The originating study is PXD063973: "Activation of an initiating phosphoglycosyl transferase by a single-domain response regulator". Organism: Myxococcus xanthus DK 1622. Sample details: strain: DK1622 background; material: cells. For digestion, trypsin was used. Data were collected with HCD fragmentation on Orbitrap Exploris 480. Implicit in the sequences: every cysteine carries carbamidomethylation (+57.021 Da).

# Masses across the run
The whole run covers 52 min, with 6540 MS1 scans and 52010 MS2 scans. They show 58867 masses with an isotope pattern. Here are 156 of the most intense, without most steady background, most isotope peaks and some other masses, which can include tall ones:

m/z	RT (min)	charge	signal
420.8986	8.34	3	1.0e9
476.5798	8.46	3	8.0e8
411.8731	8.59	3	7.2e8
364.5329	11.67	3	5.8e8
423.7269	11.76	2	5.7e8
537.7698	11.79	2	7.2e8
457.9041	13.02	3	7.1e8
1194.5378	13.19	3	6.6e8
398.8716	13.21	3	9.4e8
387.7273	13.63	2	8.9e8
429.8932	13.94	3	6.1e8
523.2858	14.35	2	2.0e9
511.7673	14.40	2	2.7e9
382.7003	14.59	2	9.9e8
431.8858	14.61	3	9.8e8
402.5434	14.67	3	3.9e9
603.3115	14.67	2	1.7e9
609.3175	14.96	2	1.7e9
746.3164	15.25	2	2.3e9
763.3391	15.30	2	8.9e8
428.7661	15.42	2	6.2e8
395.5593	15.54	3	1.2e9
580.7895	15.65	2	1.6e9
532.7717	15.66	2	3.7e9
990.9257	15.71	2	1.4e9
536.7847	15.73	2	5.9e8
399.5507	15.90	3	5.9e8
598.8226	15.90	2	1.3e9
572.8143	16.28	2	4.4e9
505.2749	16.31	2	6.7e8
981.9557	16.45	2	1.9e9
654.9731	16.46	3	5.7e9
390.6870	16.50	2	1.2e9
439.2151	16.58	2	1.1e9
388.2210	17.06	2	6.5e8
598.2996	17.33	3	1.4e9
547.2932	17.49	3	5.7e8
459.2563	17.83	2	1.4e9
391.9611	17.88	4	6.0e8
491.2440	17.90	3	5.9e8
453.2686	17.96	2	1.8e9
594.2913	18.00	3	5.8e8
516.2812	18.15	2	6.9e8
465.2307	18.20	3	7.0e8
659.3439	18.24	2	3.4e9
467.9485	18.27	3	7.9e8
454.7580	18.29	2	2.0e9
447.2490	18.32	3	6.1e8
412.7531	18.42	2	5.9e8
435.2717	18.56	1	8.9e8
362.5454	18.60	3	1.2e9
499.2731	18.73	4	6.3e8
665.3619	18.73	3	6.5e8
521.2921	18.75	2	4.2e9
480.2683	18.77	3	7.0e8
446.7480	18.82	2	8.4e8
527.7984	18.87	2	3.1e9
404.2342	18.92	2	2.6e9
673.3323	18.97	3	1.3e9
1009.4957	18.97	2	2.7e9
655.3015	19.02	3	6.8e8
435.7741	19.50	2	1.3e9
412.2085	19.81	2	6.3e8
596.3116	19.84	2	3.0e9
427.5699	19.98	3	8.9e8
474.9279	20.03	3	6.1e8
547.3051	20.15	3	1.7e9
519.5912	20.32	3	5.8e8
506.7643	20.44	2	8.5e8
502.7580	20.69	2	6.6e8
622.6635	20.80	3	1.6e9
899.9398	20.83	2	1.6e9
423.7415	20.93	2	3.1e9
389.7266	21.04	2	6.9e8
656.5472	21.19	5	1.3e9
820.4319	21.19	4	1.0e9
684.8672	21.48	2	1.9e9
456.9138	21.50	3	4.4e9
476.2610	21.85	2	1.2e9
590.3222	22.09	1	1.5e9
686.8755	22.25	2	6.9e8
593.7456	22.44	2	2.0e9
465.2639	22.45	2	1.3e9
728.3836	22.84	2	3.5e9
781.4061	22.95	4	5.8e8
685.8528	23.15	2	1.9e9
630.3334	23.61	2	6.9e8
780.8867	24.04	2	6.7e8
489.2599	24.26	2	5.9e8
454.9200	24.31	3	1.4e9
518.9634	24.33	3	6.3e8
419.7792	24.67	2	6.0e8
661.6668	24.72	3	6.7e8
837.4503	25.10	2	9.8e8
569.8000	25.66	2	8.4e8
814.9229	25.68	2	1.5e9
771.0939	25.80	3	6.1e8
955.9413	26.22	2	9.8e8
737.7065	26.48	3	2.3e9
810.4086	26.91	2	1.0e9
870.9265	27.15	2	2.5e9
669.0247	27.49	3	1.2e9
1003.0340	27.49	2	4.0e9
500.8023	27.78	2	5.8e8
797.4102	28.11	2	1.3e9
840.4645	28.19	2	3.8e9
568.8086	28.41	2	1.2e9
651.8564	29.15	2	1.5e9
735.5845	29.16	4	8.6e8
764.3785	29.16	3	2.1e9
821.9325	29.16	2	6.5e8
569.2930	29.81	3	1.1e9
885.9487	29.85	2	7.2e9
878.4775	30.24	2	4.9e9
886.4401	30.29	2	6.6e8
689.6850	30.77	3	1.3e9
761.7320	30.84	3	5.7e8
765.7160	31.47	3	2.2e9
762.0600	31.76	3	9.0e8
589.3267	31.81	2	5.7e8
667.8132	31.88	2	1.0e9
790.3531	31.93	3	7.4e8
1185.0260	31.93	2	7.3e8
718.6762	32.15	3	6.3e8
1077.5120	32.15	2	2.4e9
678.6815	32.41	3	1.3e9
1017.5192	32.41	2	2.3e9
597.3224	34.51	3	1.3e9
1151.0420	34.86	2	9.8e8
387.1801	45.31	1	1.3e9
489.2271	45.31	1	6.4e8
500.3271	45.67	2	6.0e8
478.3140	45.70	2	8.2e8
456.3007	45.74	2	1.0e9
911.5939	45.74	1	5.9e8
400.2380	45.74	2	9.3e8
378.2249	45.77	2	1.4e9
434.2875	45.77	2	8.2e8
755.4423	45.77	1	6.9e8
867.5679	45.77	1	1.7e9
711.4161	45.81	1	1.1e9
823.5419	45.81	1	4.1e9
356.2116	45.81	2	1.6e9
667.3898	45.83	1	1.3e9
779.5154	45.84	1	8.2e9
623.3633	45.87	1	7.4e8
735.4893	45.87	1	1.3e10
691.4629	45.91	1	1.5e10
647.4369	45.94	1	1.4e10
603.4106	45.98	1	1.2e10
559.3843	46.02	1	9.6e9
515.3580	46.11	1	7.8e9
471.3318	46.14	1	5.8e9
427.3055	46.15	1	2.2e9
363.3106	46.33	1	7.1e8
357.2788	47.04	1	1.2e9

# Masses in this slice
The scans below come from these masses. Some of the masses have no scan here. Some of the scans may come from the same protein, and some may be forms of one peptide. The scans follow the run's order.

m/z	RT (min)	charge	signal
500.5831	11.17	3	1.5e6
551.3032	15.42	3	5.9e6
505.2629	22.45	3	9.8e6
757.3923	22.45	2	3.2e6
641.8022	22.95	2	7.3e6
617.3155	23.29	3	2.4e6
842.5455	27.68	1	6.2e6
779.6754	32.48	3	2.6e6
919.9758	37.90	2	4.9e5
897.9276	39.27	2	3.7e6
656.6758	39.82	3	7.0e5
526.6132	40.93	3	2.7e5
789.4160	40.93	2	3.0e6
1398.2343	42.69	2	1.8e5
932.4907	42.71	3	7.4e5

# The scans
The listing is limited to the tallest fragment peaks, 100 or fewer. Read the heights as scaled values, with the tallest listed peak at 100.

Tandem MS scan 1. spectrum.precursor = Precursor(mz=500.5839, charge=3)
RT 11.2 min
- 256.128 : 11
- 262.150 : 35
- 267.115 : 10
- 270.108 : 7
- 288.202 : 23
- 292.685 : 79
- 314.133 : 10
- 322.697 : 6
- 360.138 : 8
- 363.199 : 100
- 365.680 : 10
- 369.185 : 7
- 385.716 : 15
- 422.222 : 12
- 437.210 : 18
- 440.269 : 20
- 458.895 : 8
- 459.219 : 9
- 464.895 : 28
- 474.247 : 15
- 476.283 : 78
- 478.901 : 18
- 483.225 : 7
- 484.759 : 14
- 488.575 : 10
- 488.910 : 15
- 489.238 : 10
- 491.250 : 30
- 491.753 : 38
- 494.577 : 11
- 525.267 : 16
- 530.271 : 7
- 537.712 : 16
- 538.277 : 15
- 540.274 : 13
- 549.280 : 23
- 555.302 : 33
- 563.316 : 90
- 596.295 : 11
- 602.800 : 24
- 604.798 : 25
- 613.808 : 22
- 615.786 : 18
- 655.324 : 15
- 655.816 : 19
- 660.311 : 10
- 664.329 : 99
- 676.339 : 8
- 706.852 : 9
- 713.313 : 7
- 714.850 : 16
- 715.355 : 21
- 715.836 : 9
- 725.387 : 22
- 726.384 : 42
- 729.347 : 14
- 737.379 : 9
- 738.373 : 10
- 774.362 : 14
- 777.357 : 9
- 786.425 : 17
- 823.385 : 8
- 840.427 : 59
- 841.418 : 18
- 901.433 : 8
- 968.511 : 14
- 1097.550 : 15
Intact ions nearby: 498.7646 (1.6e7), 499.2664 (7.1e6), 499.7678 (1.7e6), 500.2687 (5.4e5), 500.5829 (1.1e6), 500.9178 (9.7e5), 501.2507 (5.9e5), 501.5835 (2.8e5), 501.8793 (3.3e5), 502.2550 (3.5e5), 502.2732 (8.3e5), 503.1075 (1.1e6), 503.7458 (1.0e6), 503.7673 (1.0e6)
Interpretation: ATTEEKNYSITSR
Posterior probability: 0.99
Next best: -
From: Fused isobutyryl-CoA mutase (icmF, Q1DA41)
Assigned peaks:
262.15	y2
363.20	y3
476.28	y4
563.32	y5
726.38	y6
840.43	y7
968.51	y8
484.76	y8^2
1097.55	y9
549.28	y9^2
613.81	y10^2
664.33	y11^2
714.85	y12^2
660.31	b6
774.36	b7
823.39	y7-17
540.27	y9-18^2
604.80	y10-18^2
655.32	y11-18^2
655.82	y11-17^2
256.13	b3-18
494.58	precursor-18^3
360.14	int TEE
715.36	y12^2 isotope

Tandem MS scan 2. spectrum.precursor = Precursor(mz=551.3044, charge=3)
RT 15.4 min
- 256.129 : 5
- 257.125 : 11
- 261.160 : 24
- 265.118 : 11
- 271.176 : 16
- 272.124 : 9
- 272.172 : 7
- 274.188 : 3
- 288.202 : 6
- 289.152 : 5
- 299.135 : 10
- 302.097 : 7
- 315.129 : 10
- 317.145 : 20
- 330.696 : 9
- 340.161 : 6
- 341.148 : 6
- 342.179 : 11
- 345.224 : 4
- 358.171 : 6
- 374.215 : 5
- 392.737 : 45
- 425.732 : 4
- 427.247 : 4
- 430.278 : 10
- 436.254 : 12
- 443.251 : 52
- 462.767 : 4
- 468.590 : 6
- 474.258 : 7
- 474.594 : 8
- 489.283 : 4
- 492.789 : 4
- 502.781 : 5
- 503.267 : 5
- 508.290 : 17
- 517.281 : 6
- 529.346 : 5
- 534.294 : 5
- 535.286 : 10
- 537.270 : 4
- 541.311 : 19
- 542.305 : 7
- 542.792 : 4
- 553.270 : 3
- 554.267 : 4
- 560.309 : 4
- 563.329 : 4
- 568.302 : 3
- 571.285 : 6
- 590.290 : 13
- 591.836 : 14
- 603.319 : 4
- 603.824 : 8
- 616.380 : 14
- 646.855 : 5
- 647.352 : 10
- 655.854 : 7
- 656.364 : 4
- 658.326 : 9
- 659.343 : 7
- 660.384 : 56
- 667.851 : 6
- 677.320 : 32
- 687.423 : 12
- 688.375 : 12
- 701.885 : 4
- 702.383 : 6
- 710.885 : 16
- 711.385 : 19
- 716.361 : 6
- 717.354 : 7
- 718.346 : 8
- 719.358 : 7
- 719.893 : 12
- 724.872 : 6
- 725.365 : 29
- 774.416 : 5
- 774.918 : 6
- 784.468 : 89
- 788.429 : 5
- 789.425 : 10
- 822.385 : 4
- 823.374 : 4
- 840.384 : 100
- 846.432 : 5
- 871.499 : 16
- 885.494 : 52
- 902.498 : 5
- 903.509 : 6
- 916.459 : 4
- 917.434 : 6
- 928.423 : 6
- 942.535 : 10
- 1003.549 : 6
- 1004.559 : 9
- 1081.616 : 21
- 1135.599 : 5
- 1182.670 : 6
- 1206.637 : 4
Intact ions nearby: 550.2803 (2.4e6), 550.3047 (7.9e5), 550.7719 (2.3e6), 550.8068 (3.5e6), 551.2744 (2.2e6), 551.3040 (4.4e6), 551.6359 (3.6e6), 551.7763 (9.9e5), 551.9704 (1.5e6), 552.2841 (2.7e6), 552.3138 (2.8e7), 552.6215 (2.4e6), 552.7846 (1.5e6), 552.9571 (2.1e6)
Interpretation: NVQQTPVPQPYKPR
Posterior probability: 0.99
Next best: -
From: Fused isobutyryl-CoA mutase (icmF, Q1DA41)
Assigned peaks:
272.17	y2
563.33	y4
660.38	y5
330.70	y5^2
885.49	y7
443.25	y7^2
492.79	y8^2
1081.62	y9
541.31	y9^2
1182.67	y10
591.84	y10^2
719.89	y12^2
342.18	b3
571.29	b5
646.86	y11-18^2
647.35	y11-17^2
710.89	y12-18^2
711.39	y12-17^2
553.27	b5-18
340.16	int QQT-18
358.17	int QQT

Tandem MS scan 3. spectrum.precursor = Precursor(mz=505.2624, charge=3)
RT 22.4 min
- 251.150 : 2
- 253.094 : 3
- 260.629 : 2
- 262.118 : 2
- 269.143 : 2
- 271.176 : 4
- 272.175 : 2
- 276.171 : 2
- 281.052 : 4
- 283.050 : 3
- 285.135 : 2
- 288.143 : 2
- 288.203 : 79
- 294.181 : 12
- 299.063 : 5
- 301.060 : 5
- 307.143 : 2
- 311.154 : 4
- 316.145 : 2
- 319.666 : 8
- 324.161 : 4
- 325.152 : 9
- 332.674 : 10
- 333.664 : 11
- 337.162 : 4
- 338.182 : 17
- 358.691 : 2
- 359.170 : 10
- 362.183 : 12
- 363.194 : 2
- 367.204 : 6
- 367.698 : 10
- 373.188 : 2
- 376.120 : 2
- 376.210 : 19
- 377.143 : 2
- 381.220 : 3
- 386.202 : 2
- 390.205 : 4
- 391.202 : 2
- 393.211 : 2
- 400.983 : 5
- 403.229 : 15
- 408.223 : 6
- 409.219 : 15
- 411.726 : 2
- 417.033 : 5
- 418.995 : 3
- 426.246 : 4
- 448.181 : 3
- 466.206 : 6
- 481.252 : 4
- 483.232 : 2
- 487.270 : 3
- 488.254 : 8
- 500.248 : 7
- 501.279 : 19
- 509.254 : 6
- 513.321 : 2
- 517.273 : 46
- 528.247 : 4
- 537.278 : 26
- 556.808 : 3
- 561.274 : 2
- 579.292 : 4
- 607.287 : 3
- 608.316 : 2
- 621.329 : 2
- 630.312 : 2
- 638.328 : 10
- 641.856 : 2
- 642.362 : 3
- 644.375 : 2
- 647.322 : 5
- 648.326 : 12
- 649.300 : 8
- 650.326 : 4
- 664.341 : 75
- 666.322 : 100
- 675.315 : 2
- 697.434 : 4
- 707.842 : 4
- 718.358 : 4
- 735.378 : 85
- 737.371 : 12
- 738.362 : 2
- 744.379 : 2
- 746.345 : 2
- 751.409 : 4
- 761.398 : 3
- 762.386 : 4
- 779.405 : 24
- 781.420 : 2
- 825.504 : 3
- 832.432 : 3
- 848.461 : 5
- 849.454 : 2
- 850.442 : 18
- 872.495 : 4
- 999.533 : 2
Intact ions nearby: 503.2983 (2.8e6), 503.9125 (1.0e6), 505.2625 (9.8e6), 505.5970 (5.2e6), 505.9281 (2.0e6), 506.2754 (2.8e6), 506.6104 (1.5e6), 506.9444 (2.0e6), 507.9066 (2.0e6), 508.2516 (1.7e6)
Interpretation: SLHAQEIAFNDIR
Posterior probability: 0.99
Next best: -
From: Fused isobutyryl-CoA mutase (icmF, Q1DA41)
Assigned peaks:
288.20	y2
403.23	y3
517.27	y4
664.34	y5
332.67	y5^2
735.38	y6
848.46	y7
338.18	b3
409.22	b4
537.28	b5
269.14	b5^2
666.32	b6
333.66	b6^2
779.41	b7
390.21	b7^2
850.44	b8
271.18	y2-17
386.20	y3-17
500.25	y4-17
324.16	y5-17^2
718.36	y6-17
648.33	y11-18^2
260.63	b5-17^2
649.30	b6-17
325.15	b6-17^2
761.40	b7-18
762.39	b7-17
832.43	b8-18
638.33	a6
751.41	a7
251.15	int LH
262.12	int FN
337.16	int HAQ
377.14	int FND
448.18	int AFND
466.21	int HAQE

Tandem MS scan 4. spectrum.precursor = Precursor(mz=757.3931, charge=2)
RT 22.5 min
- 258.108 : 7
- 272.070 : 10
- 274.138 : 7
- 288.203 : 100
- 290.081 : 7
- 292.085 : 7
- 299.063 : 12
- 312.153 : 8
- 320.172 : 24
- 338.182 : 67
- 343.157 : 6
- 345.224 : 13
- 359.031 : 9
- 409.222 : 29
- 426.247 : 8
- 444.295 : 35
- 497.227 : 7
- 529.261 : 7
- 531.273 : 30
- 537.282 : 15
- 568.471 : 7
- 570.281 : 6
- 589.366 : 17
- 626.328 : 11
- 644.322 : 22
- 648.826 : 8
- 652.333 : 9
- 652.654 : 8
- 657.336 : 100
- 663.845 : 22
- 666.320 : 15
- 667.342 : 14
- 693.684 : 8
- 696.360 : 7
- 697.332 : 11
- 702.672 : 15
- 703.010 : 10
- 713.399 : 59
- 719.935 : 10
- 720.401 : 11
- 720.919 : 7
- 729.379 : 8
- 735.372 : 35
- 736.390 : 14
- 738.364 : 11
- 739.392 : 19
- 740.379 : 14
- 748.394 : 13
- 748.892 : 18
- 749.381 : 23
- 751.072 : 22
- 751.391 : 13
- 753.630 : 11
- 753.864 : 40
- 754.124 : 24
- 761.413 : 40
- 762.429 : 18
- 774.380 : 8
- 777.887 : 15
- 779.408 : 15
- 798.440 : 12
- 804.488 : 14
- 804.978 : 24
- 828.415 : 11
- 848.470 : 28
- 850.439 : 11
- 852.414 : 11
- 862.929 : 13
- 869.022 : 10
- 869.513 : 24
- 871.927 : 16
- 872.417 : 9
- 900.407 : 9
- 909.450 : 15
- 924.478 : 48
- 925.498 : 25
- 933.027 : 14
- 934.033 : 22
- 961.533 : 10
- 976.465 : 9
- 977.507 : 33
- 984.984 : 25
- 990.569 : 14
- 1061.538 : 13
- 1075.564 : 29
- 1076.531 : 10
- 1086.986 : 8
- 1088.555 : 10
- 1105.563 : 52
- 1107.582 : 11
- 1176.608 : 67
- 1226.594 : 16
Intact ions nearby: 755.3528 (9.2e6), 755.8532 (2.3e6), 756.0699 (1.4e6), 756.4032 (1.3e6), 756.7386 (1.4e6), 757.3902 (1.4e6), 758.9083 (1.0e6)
Same neutral mass as scan 3, in a different charge state and at about the same time. Shared peaks include scan 3's b4, b5, b6, b7, b8, y2, y6 and y7.
Interpretation: SLHAQEIAFNDIR
Posterior probability: 0.99
Next best: -
From: Fused isobutyryl-CoA mutase (icmF, Q1DA41)
Assigned peaks:
288.20	y2
735.37	y6
848.47	y7
977.51	y8
1105.56	y9
1176.61	y10
657.34	y11^2
338.18	b3
409.22	b4
537.28	b5
666.32	b6
779.41	b7
850.44	b8
1226.59	b11
1088.56	y9-17
648.83	y11-17^2
320.17	b3-18
748.39	precursor-18^2
748.89	precursor-17^2
Further peaks fit a co-eluting peptide: LREAGLSAYNHNLDTSPEHYGDIISTR [z=4] - y5 589.37, y7 761.41, y8 924.48, y9 1061.54

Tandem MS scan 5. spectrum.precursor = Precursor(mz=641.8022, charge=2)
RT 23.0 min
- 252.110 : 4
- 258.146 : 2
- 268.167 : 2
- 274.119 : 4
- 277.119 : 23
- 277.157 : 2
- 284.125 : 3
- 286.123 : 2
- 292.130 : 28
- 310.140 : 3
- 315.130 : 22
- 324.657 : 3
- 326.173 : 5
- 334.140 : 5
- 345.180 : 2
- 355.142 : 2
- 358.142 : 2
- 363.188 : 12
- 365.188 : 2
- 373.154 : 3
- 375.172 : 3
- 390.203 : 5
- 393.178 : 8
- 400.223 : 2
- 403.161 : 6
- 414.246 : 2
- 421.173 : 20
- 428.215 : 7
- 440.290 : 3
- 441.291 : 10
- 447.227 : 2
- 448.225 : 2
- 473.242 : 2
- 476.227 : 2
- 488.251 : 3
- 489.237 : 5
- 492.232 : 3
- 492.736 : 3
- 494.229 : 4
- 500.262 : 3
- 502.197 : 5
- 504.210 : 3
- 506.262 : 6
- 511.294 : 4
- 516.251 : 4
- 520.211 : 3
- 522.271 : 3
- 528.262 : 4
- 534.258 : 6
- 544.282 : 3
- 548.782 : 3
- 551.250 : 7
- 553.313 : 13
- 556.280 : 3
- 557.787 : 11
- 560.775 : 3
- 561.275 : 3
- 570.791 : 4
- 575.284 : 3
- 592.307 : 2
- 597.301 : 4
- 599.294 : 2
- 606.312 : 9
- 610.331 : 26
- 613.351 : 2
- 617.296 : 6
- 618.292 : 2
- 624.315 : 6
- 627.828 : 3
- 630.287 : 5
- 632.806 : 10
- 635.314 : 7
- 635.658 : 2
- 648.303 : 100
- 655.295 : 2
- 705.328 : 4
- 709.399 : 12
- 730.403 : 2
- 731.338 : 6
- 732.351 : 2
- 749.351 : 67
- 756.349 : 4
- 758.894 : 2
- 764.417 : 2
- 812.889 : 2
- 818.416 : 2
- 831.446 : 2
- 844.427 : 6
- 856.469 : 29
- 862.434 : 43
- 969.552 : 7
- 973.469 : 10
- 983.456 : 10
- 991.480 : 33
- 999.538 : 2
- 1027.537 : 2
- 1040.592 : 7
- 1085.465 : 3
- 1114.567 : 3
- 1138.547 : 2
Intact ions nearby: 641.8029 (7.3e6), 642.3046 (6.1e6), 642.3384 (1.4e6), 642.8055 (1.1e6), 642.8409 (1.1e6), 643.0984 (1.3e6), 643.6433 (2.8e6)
Interpretation: SGFELTPGMSEK
Posterior probability: 0.99
Next best: -
From: Fused isobutyryl-CoA mutase (icmF, Q1DA41)
Assigned peaks:
363.19	y3
494.23	y4
551.25	y5
648.30	y6
324.66	y6^2
749.35	y7
862.43	y8
991.48	y9
1138.55	y10
292.13	b3
421.17	b4
534.26	b5
732.35	b7
258.15	y2-18
345.18	y3-18
630.29	y6-18
731.34	y7-18
844.43	y8-18
973.47	y9-18
560.78	y10-18^2
274.12	b3-18
403.16	b4-18
516.25	b5-18
617.30	b6-18
393.18	a4
506.26	a5
277.12	int FE
286.12	int PGM
334.14	int GFE
373.15	int PGMS
390.20	int FEL
447.23	int GFEL
502.20	int PGMSE
561.28	y10-18^2 isotope

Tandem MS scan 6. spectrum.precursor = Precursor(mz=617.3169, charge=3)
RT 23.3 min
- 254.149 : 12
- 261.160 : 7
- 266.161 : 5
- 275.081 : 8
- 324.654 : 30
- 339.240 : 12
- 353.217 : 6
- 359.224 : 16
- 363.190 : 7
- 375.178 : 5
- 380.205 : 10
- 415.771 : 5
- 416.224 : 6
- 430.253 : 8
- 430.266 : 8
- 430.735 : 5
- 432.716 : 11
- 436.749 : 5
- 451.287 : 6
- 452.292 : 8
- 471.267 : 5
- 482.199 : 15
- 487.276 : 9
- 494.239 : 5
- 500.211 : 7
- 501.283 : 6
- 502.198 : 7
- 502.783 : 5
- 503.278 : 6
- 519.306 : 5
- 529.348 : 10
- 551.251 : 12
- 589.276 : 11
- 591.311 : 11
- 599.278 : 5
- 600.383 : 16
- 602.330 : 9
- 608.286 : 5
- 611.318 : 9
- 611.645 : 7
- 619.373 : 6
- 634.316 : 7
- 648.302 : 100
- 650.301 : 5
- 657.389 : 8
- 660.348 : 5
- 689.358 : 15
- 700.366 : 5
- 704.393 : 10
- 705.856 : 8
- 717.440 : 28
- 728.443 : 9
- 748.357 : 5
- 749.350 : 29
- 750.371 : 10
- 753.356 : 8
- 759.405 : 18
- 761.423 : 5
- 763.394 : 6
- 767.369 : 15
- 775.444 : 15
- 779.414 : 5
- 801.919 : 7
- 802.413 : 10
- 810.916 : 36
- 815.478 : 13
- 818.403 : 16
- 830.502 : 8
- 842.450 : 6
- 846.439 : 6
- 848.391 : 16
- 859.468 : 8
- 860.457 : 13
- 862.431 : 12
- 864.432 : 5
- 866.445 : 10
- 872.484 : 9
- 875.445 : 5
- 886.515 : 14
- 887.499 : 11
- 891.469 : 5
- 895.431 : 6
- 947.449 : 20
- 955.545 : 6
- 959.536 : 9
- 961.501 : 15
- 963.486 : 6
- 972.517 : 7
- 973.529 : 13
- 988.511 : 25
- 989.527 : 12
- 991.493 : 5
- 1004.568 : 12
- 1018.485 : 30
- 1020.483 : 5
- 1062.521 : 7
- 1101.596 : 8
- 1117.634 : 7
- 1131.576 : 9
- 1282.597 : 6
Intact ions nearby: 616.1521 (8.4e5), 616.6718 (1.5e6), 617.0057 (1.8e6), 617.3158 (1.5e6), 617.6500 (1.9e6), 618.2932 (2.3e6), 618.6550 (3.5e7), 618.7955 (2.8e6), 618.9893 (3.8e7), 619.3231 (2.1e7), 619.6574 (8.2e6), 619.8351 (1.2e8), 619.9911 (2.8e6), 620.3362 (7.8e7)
Compared with scan 5, this peptide measures about 567.34 Da heavier. Recurring here: scan 5's y3, y5, y6, y6^2, y7 and y8. Moved by the same mass: that scan's b3 to 859.47 (b9 here), b4 to 988.51 (b10 here), b5 to 1101.60 (b11 here).
Interpretation: TGAPLKSGFELTPGMSEK
Posterior probability: 0.99
Next best: -
From: Fused isobutyryl-CoA mutase (icmF, Q1DA41)
Assigned peaks:
363.19	y3
551.25	y5
648.30	y6
324.65	y6^2
749.35	y7
375.18	y7^2
862.43	y8
1282.60	y12
705.86	y13^2
810.92	y15^2
846.44	y16^2
859.47	b9
988.51	b10
1101.60	b11
589.28	y11-18^2
801.92	y15-18^2
802.41	y15-17^2
866.45	y17-17^2
842.45	b9-17
611.32	precursor-18^3
611.65	precursor-17^3
339.24	int PLK
502.20	int PGMSE
Further peaks fit a co-eluting peptide: KHPGVVVIAEESTAWPK [z=3] - b2 266.16, y4 501.28, b5 519.31, y5 602.33, y6 689.36, b7 717.44, y7 818.40, y8 947.45, y9 1018.49, y10 1131.58

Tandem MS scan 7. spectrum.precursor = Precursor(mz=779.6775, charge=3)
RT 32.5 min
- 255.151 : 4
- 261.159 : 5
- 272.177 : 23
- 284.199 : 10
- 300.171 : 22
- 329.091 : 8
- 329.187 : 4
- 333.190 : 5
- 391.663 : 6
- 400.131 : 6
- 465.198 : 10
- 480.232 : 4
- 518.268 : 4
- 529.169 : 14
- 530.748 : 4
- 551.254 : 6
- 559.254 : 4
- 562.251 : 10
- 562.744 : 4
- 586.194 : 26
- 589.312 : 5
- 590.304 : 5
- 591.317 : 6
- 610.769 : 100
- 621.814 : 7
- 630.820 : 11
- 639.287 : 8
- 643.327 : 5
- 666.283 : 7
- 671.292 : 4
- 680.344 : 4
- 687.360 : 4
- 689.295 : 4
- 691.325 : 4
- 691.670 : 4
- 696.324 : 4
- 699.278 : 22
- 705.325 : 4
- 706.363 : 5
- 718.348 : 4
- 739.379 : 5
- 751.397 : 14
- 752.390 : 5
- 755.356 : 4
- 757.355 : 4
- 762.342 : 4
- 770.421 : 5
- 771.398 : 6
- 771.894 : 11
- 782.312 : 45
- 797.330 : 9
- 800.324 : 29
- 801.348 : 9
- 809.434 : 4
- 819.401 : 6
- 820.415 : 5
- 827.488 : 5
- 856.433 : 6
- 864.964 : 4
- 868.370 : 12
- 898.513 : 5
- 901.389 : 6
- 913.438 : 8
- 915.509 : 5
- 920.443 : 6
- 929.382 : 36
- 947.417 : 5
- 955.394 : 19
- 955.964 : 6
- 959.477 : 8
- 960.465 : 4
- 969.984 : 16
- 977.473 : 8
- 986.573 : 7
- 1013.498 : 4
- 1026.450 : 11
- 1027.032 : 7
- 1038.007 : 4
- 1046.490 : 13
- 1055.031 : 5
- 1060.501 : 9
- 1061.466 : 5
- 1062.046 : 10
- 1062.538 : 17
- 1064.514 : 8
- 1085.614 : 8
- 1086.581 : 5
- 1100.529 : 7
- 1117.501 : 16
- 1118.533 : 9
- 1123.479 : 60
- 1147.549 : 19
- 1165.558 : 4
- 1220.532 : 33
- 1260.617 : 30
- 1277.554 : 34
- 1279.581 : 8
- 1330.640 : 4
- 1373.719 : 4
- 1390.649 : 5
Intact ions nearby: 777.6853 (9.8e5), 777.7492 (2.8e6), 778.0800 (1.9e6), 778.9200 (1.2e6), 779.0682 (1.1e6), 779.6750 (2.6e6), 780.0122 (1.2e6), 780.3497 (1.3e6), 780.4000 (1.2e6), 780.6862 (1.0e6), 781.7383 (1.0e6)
Interpretation: not identified

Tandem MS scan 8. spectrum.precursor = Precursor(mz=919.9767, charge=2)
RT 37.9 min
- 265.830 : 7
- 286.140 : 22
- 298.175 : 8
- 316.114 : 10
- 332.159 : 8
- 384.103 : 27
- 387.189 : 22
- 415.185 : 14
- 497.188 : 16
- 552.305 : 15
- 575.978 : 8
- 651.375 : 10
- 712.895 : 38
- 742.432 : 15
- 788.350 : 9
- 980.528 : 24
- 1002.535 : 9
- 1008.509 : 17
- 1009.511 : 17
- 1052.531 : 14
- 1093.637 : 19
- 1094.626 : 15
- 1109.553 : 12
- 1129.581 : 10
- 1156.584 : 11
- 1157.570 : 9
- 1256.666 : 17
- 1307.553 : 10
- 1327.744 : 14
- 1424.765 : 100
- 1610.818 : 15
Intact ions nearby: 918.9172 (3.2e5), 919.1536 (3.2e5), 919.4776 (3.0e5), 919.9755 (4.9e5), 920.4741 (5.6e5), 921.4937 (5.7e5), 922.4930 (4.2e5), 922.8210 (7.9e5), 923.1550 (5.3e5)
Interpretation: VEGEPAYLSELVELYK
Posterior probability: 0.90
Next best: -
From: Fused isobutyryl-CoA mutase (icmF, Q1DA41)
Assigned peaks:
552.31	y4
651.38	y5
980.53	y8
1256.67	y10
1424.77	y12
712.90	y12^2
1610.82	y14
286.14	b3
415.19	b4
387.19	a4
316.11	int EGE
332.16	int PAY

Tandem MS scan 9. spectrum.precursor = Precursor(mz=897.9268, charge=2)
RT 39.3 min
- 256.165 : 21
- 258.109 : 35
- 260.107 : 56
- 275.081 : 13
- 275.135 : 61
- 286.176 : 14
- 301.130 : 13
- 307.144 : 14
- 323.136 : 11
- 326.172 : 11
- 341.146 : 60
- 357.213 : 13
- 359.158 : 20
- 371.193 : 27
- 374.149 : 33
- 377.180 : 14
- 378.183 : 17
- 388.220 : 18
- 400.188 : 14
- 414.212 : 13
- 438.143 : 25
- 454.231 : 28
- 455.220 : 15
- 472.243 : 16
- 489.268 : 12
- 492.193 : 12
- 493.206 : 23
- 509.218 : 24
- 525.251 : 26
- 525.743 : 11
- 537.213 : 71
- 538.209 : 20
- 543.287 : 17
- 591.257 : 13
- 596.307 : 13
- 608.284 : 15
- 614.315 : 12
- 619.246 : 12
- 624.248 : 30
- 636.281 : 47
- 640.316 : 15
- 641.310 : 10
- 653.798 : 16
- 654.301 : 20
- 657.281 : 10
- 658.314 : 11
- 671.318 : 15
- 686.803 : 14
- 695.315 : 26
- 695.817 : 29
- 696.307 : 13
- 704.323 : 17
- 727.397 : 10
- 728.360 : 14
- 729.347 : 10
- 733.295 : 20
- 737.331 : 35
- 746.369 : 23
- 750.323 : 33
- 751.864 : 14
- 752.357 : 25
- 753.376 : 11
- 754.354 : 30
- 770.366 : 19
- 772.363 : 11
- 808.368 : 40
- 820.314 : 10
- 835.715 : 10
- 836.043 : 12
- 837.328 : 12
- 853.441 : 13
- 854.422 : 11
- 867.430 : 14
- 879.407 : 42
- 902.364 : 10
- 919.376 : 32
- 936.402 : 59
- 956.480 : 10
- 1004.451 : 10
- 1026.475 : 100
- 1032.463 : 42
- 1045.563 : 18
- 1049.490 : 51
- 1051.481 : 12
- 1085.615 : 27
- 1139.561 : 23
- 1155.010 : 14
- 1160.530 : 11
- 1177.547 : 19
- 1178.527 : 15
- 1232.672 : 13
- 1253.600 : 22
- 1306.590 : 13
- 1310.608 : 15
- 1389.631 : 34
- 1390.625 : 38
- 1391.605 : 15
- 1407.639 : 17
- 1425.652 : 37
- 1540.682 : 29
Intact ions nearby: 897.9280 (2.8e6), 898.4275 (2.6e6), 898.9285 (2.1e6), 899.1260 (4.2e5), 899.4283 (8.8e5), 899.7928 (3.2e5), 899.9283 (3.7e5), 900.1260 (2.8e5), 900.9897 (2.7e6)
Interpretation: AALDNGNIFAALMDACK
Posterior probability: 0.99
Next best: -
From: Fused isobutyryl-CoA mutase (icmF, Q1DA41)
Assigned peaks:
307.14	y2
378.18	y3
493.21	y4
624.25	y5
737.33	y6
808.37	y7
879.41	y8
1026.48	y9
1139.56	y10
1253.60	y11
256.17	b3
371.19	b4
1407.64	y13-17
704.32	y13-17^2
752.36	b8-17

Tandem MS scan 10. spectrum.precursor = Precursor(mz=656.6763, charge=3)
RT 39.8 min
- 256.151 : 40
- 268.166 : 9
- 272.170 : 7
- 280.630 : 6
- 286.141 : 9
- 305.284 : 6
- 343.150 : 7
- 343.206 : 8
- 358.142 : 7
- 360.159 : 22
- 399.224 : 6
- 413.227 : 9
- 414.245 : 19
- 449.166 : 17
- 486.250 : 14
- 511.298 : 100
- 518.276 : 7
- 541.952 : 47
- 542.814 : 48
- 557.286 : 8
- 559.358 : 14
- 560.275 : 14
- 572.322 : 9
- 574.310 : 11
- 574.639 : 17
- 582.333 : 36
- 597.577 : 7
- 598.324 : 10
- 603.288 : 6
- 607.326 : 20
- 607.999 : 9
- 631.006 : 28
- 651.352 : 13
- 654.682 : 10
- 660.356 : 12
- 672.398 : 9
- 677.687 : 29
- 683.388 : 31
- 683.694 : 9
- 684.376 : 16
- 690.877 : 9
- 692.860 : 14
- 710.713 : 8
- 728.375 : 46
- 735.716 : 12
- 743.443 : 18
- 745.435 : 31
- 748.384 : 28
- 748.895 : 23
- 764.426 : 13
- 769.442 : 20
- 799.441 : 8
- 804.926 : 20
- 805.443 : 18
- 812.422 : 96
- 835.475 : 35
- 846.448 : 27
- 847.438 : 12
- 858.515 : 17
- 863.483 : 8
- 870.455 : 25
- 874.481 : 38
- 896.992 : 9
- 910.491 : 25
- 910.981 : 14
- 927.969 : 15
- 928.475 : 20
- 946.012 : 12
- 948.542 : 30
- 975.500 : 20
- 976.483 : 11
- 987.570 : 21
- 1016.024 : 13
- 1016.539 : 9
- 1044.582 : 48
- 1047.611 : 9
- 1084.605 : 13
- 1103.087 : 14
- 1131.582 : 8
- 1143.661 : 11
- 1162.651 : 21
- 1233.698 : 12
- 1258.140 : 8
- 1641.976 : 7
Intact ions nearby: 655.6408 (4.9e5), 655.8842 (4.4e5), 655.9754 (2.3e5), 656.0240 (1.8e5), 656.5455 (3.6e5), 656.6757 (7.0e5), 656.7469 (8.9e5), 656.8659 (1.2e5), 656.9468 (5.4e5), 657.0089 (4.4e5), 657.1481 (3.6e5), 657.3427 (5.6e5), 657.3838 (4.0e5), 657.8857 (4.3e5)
Interpretation: IDMLDFADVIAINKFDK
Posterior probability: 0.99
Next best: -
From: Fused isobutyryl-CoA mutase (icmF, Q1DA41)
Assigned peaks:
651.35	y5
764.43	y6
835.48	y7
948.54	y8
1047.61	y9
1162.65	y10
1233.70	y11
690.88	y12^2
748.38	y13^2
804.93	y14^2
870.46	y15^2
927.97	y16^2
360.16	b3
928.48	y16^2 isotope
Further peaks fit a co-eluting peptide: RGQGPETTIVHHAAPAPVAASVGVEYTAPAAPR [z=5] - y2 272.17, y3 343.21, y4 414.25, y5 511.30, y6 582.33, y8 846.45, y11 1131.58

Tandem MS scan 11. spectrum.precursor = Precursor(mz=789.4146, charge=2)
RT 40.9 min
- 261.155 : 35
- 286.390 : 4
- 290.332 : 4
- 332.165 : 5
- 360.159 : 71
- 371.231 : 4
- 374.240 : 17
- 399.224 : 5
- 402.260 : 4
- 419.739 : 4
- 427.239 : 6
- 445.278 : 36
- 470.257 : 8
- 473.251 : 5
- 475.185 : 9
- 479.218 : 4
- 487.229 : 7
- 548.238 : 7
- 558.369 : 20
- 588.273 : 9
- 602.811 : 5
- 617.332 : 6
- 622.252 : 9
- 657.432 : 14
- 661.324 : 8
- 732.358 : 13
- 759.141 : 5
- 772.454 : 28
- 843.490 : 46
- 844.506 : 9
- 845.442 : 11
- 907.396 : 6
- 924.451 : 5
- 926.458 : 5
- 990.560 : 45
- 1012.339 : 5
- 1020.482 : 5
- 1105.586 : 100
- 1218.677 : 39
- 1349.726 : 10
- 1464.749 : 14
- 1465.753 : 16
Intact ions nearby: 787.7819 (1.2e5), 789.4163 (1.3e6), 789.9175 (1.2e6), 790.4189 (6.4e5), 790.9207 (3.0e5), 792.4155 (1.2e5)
Relative to scan 10, the neutral mass is about 390.19 Da lighter. Shared peaks include scan 10's b3. Shifted by that mass: scan 10's y5 to 261.16 (y2 here), y6 to 374.24 (y3 here), y7 to 445.28 (y4 here), y9 to 657.43 (y6 here), y10 to 772.45 (y7 here).
Interpretation: IDMLDFADVIAINK
Posterior probability: 0.99
Next best: -
From: Fused isobutyryl-CoA mutase (icmF, Q1DA41)
Assigned peaks:
261.16	y2
374.24	y3
445.28	y4
558.37	y5
657.43	y6
772.45	y7
843.49	y8
990.56	y9
1105.59	y10
1218.68	y11
1349.73	y12
1464.75	y13
360.16	b3
473.25	b4
588.27	b5
1020.48	b9
332.17	a3
399.22	int ADVI
475.19	int DMLD
1465.75	y13 isotope

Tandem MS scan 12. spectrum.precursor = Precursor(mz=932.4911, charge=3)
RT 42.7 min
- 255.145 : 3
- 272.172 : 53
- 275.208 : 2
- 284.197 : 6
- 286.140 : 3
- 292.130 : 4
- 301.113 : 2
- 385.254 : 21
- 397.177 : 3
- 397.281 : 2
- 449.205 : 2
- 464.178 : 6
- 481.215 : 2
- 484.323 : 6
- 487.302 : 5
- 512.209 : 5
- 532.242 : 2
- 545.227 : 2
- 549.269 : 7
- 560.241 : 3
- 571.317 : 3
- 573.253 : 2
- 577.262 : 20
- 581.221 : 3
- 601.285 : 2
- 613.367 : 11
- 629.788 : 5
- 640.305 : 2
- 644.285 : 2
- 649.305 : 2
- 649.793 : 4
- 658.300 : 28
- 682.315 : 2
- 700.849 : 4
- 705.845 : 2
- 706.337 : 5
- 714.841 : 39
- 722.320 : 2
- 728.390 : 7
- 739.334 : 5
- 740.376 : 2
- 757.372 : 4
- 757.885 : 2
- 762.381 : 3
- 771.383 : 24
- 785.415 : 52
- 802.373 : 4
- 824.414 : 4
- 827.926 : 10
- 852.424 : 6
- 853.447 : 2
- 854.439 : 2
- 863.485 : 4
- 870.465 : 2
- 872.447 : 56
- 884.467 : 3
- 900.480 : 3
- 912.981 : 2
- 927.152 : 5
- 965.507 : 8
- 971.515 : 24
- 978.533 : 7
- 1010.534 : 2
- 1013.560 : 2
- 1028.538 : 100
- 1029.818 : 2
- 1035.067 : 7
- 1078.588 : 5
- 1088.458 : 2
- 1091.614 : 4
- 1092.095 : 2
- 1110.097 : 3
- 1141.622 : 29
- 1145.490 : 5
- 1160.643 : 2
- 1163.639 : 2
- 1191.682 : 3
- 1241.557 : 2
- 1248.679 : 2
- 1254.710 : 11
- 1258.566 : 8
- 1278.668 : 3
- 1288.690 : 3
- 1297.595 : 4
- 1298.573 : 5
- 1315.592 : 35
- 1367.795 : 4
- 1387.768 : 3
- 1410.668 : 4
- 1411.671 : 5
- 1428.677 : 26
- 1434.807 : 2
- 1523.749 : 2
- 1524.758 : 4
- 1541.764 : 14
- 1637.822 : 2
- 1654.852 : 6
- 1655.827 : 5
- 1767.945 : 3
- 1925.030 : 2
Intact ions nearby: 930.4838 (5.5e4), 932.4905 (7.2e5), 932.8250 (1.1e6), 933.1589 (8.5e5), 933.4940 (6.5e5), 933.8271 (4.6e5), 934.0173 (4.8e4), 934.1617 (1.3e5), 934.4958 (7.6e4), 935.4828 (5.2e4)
Interpretation: YQGDLPQGNDGLGLLLLGVSGDEVLPR
Posterior probability: 0.99
Next best: -
From: Fused isobutyryl-CoA mutase (icmF, Q1DA41)
Assigned peaks:
272.17	y2
385.25	y3
484.32	y4
613.37	y5
728.39	y6
785.42	y7
872.45	y8
971.52	y9
1028.54	y10
1141.62	y11
571.32	y11^2
1254.71	y12
1367.80	y13
1110.10	y22^2
292.13	b2
464.18	b4
577.26	b5
802.37	b7
1088.46	b10
1145.49	b11
1258.57	b12
1315.59	b13
1428.68	b14
1541.76	b15
1654.85	b16
1767.95	b17
255.15	y2-17
854.44	y8-18
1010.53	y10-18
560.24	b5-17
1241.56	b12-17
1297.60	b13-18
1298.57	b13-17
1410.67	b14-18
1523.75	b15-18
1637.82	b16-17
549.27	a5
284.20	int LGL
286.14	int GDL
301.11	int QGD
397.28	int LGLL
512.21	int PQGND
1411.67	b14-18 isotope
1524.76	b15-18 isotope

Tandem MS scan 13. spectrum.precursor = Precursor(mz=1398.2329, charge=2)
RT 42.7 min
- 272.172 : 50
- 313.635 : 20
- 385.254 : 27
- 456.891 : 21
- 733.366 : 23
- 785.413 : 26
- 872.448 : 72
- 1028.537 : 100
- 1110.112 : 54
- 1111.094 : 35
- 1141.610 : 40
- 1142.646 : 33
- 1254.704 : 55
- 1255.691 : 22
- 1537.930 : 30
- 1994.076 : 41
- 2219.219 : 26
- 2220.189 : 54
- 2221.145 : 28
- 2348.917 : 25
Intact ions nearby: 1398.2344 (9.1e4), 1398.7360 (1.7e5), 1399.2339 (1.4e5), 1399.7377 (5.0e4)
The same neutral mass as scan 12, in a different charge state and at about the same time. Recurring here: that scan's y2, y3, y7, y8, y10, y11, y12 and y22^2.
Interpretation: YQGDLPQGNDGLGLLLLGVSGDEVLPR
Posterior probability: 0.90
Next best: -
From: Fused isobutyryl-CoA mutase (icmF, Q1DA41)
Assigned peaks:
272.17	y2
385.25	y3
785.41	y7
872.45	y8
1028.54	y10
1141.61	y11
1254.70	y12
1994.08	y20
2219.22	y22
1110.11	y22^2

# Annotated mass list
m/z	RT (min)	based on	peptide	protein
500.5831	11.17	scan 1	ATTEEKNYSITSR	icmF
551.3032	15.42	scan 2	NVQQTPVPQPYKPR	icmF
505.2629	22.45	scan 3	SLHAQEIAFNDIR	icmF
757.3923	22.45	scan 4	SLHAQEIAFNDIR	icmF
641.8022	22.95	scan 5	SGFELTPGMSEK	icmF
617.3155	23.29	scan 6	TGAPLKSGFELTPGMSEK	icmF
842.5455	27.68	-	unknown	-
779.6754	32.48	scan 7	unknown	-
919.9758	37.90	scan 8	VEGEPAYLSELVELYK	icmF
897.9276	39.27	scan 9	AALDNGNIFAALMDACK	icmF
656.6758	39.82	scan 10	IDMLDFADVIAINKFDK	icmF
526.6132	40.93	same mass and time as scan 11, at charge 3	IDMLDFADVIAINK	icmF
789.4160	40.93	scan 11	IDMLDFADVIAINK	icmF
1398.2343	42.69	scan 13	YQGDLPQGNDGLGLLLLGVSGDEVLPR	icmF
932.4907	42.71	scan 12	YQGDLPQGNDGLGLLLLGVSGDEVLPR	icmF

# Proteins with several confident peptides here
- Scans 1, 2, 3, 4, 5, 6, 8, 9, 10, 11, 12 and 13: 10 peptides of Fused isobutyryl-CoA mutase (icmF, Q1DA41). These scans cover residues 3-16, 338-354, 412-429, 502-517, 749-775, 932-944, 1084-1096 and 1117-1133 of its 1155 residues.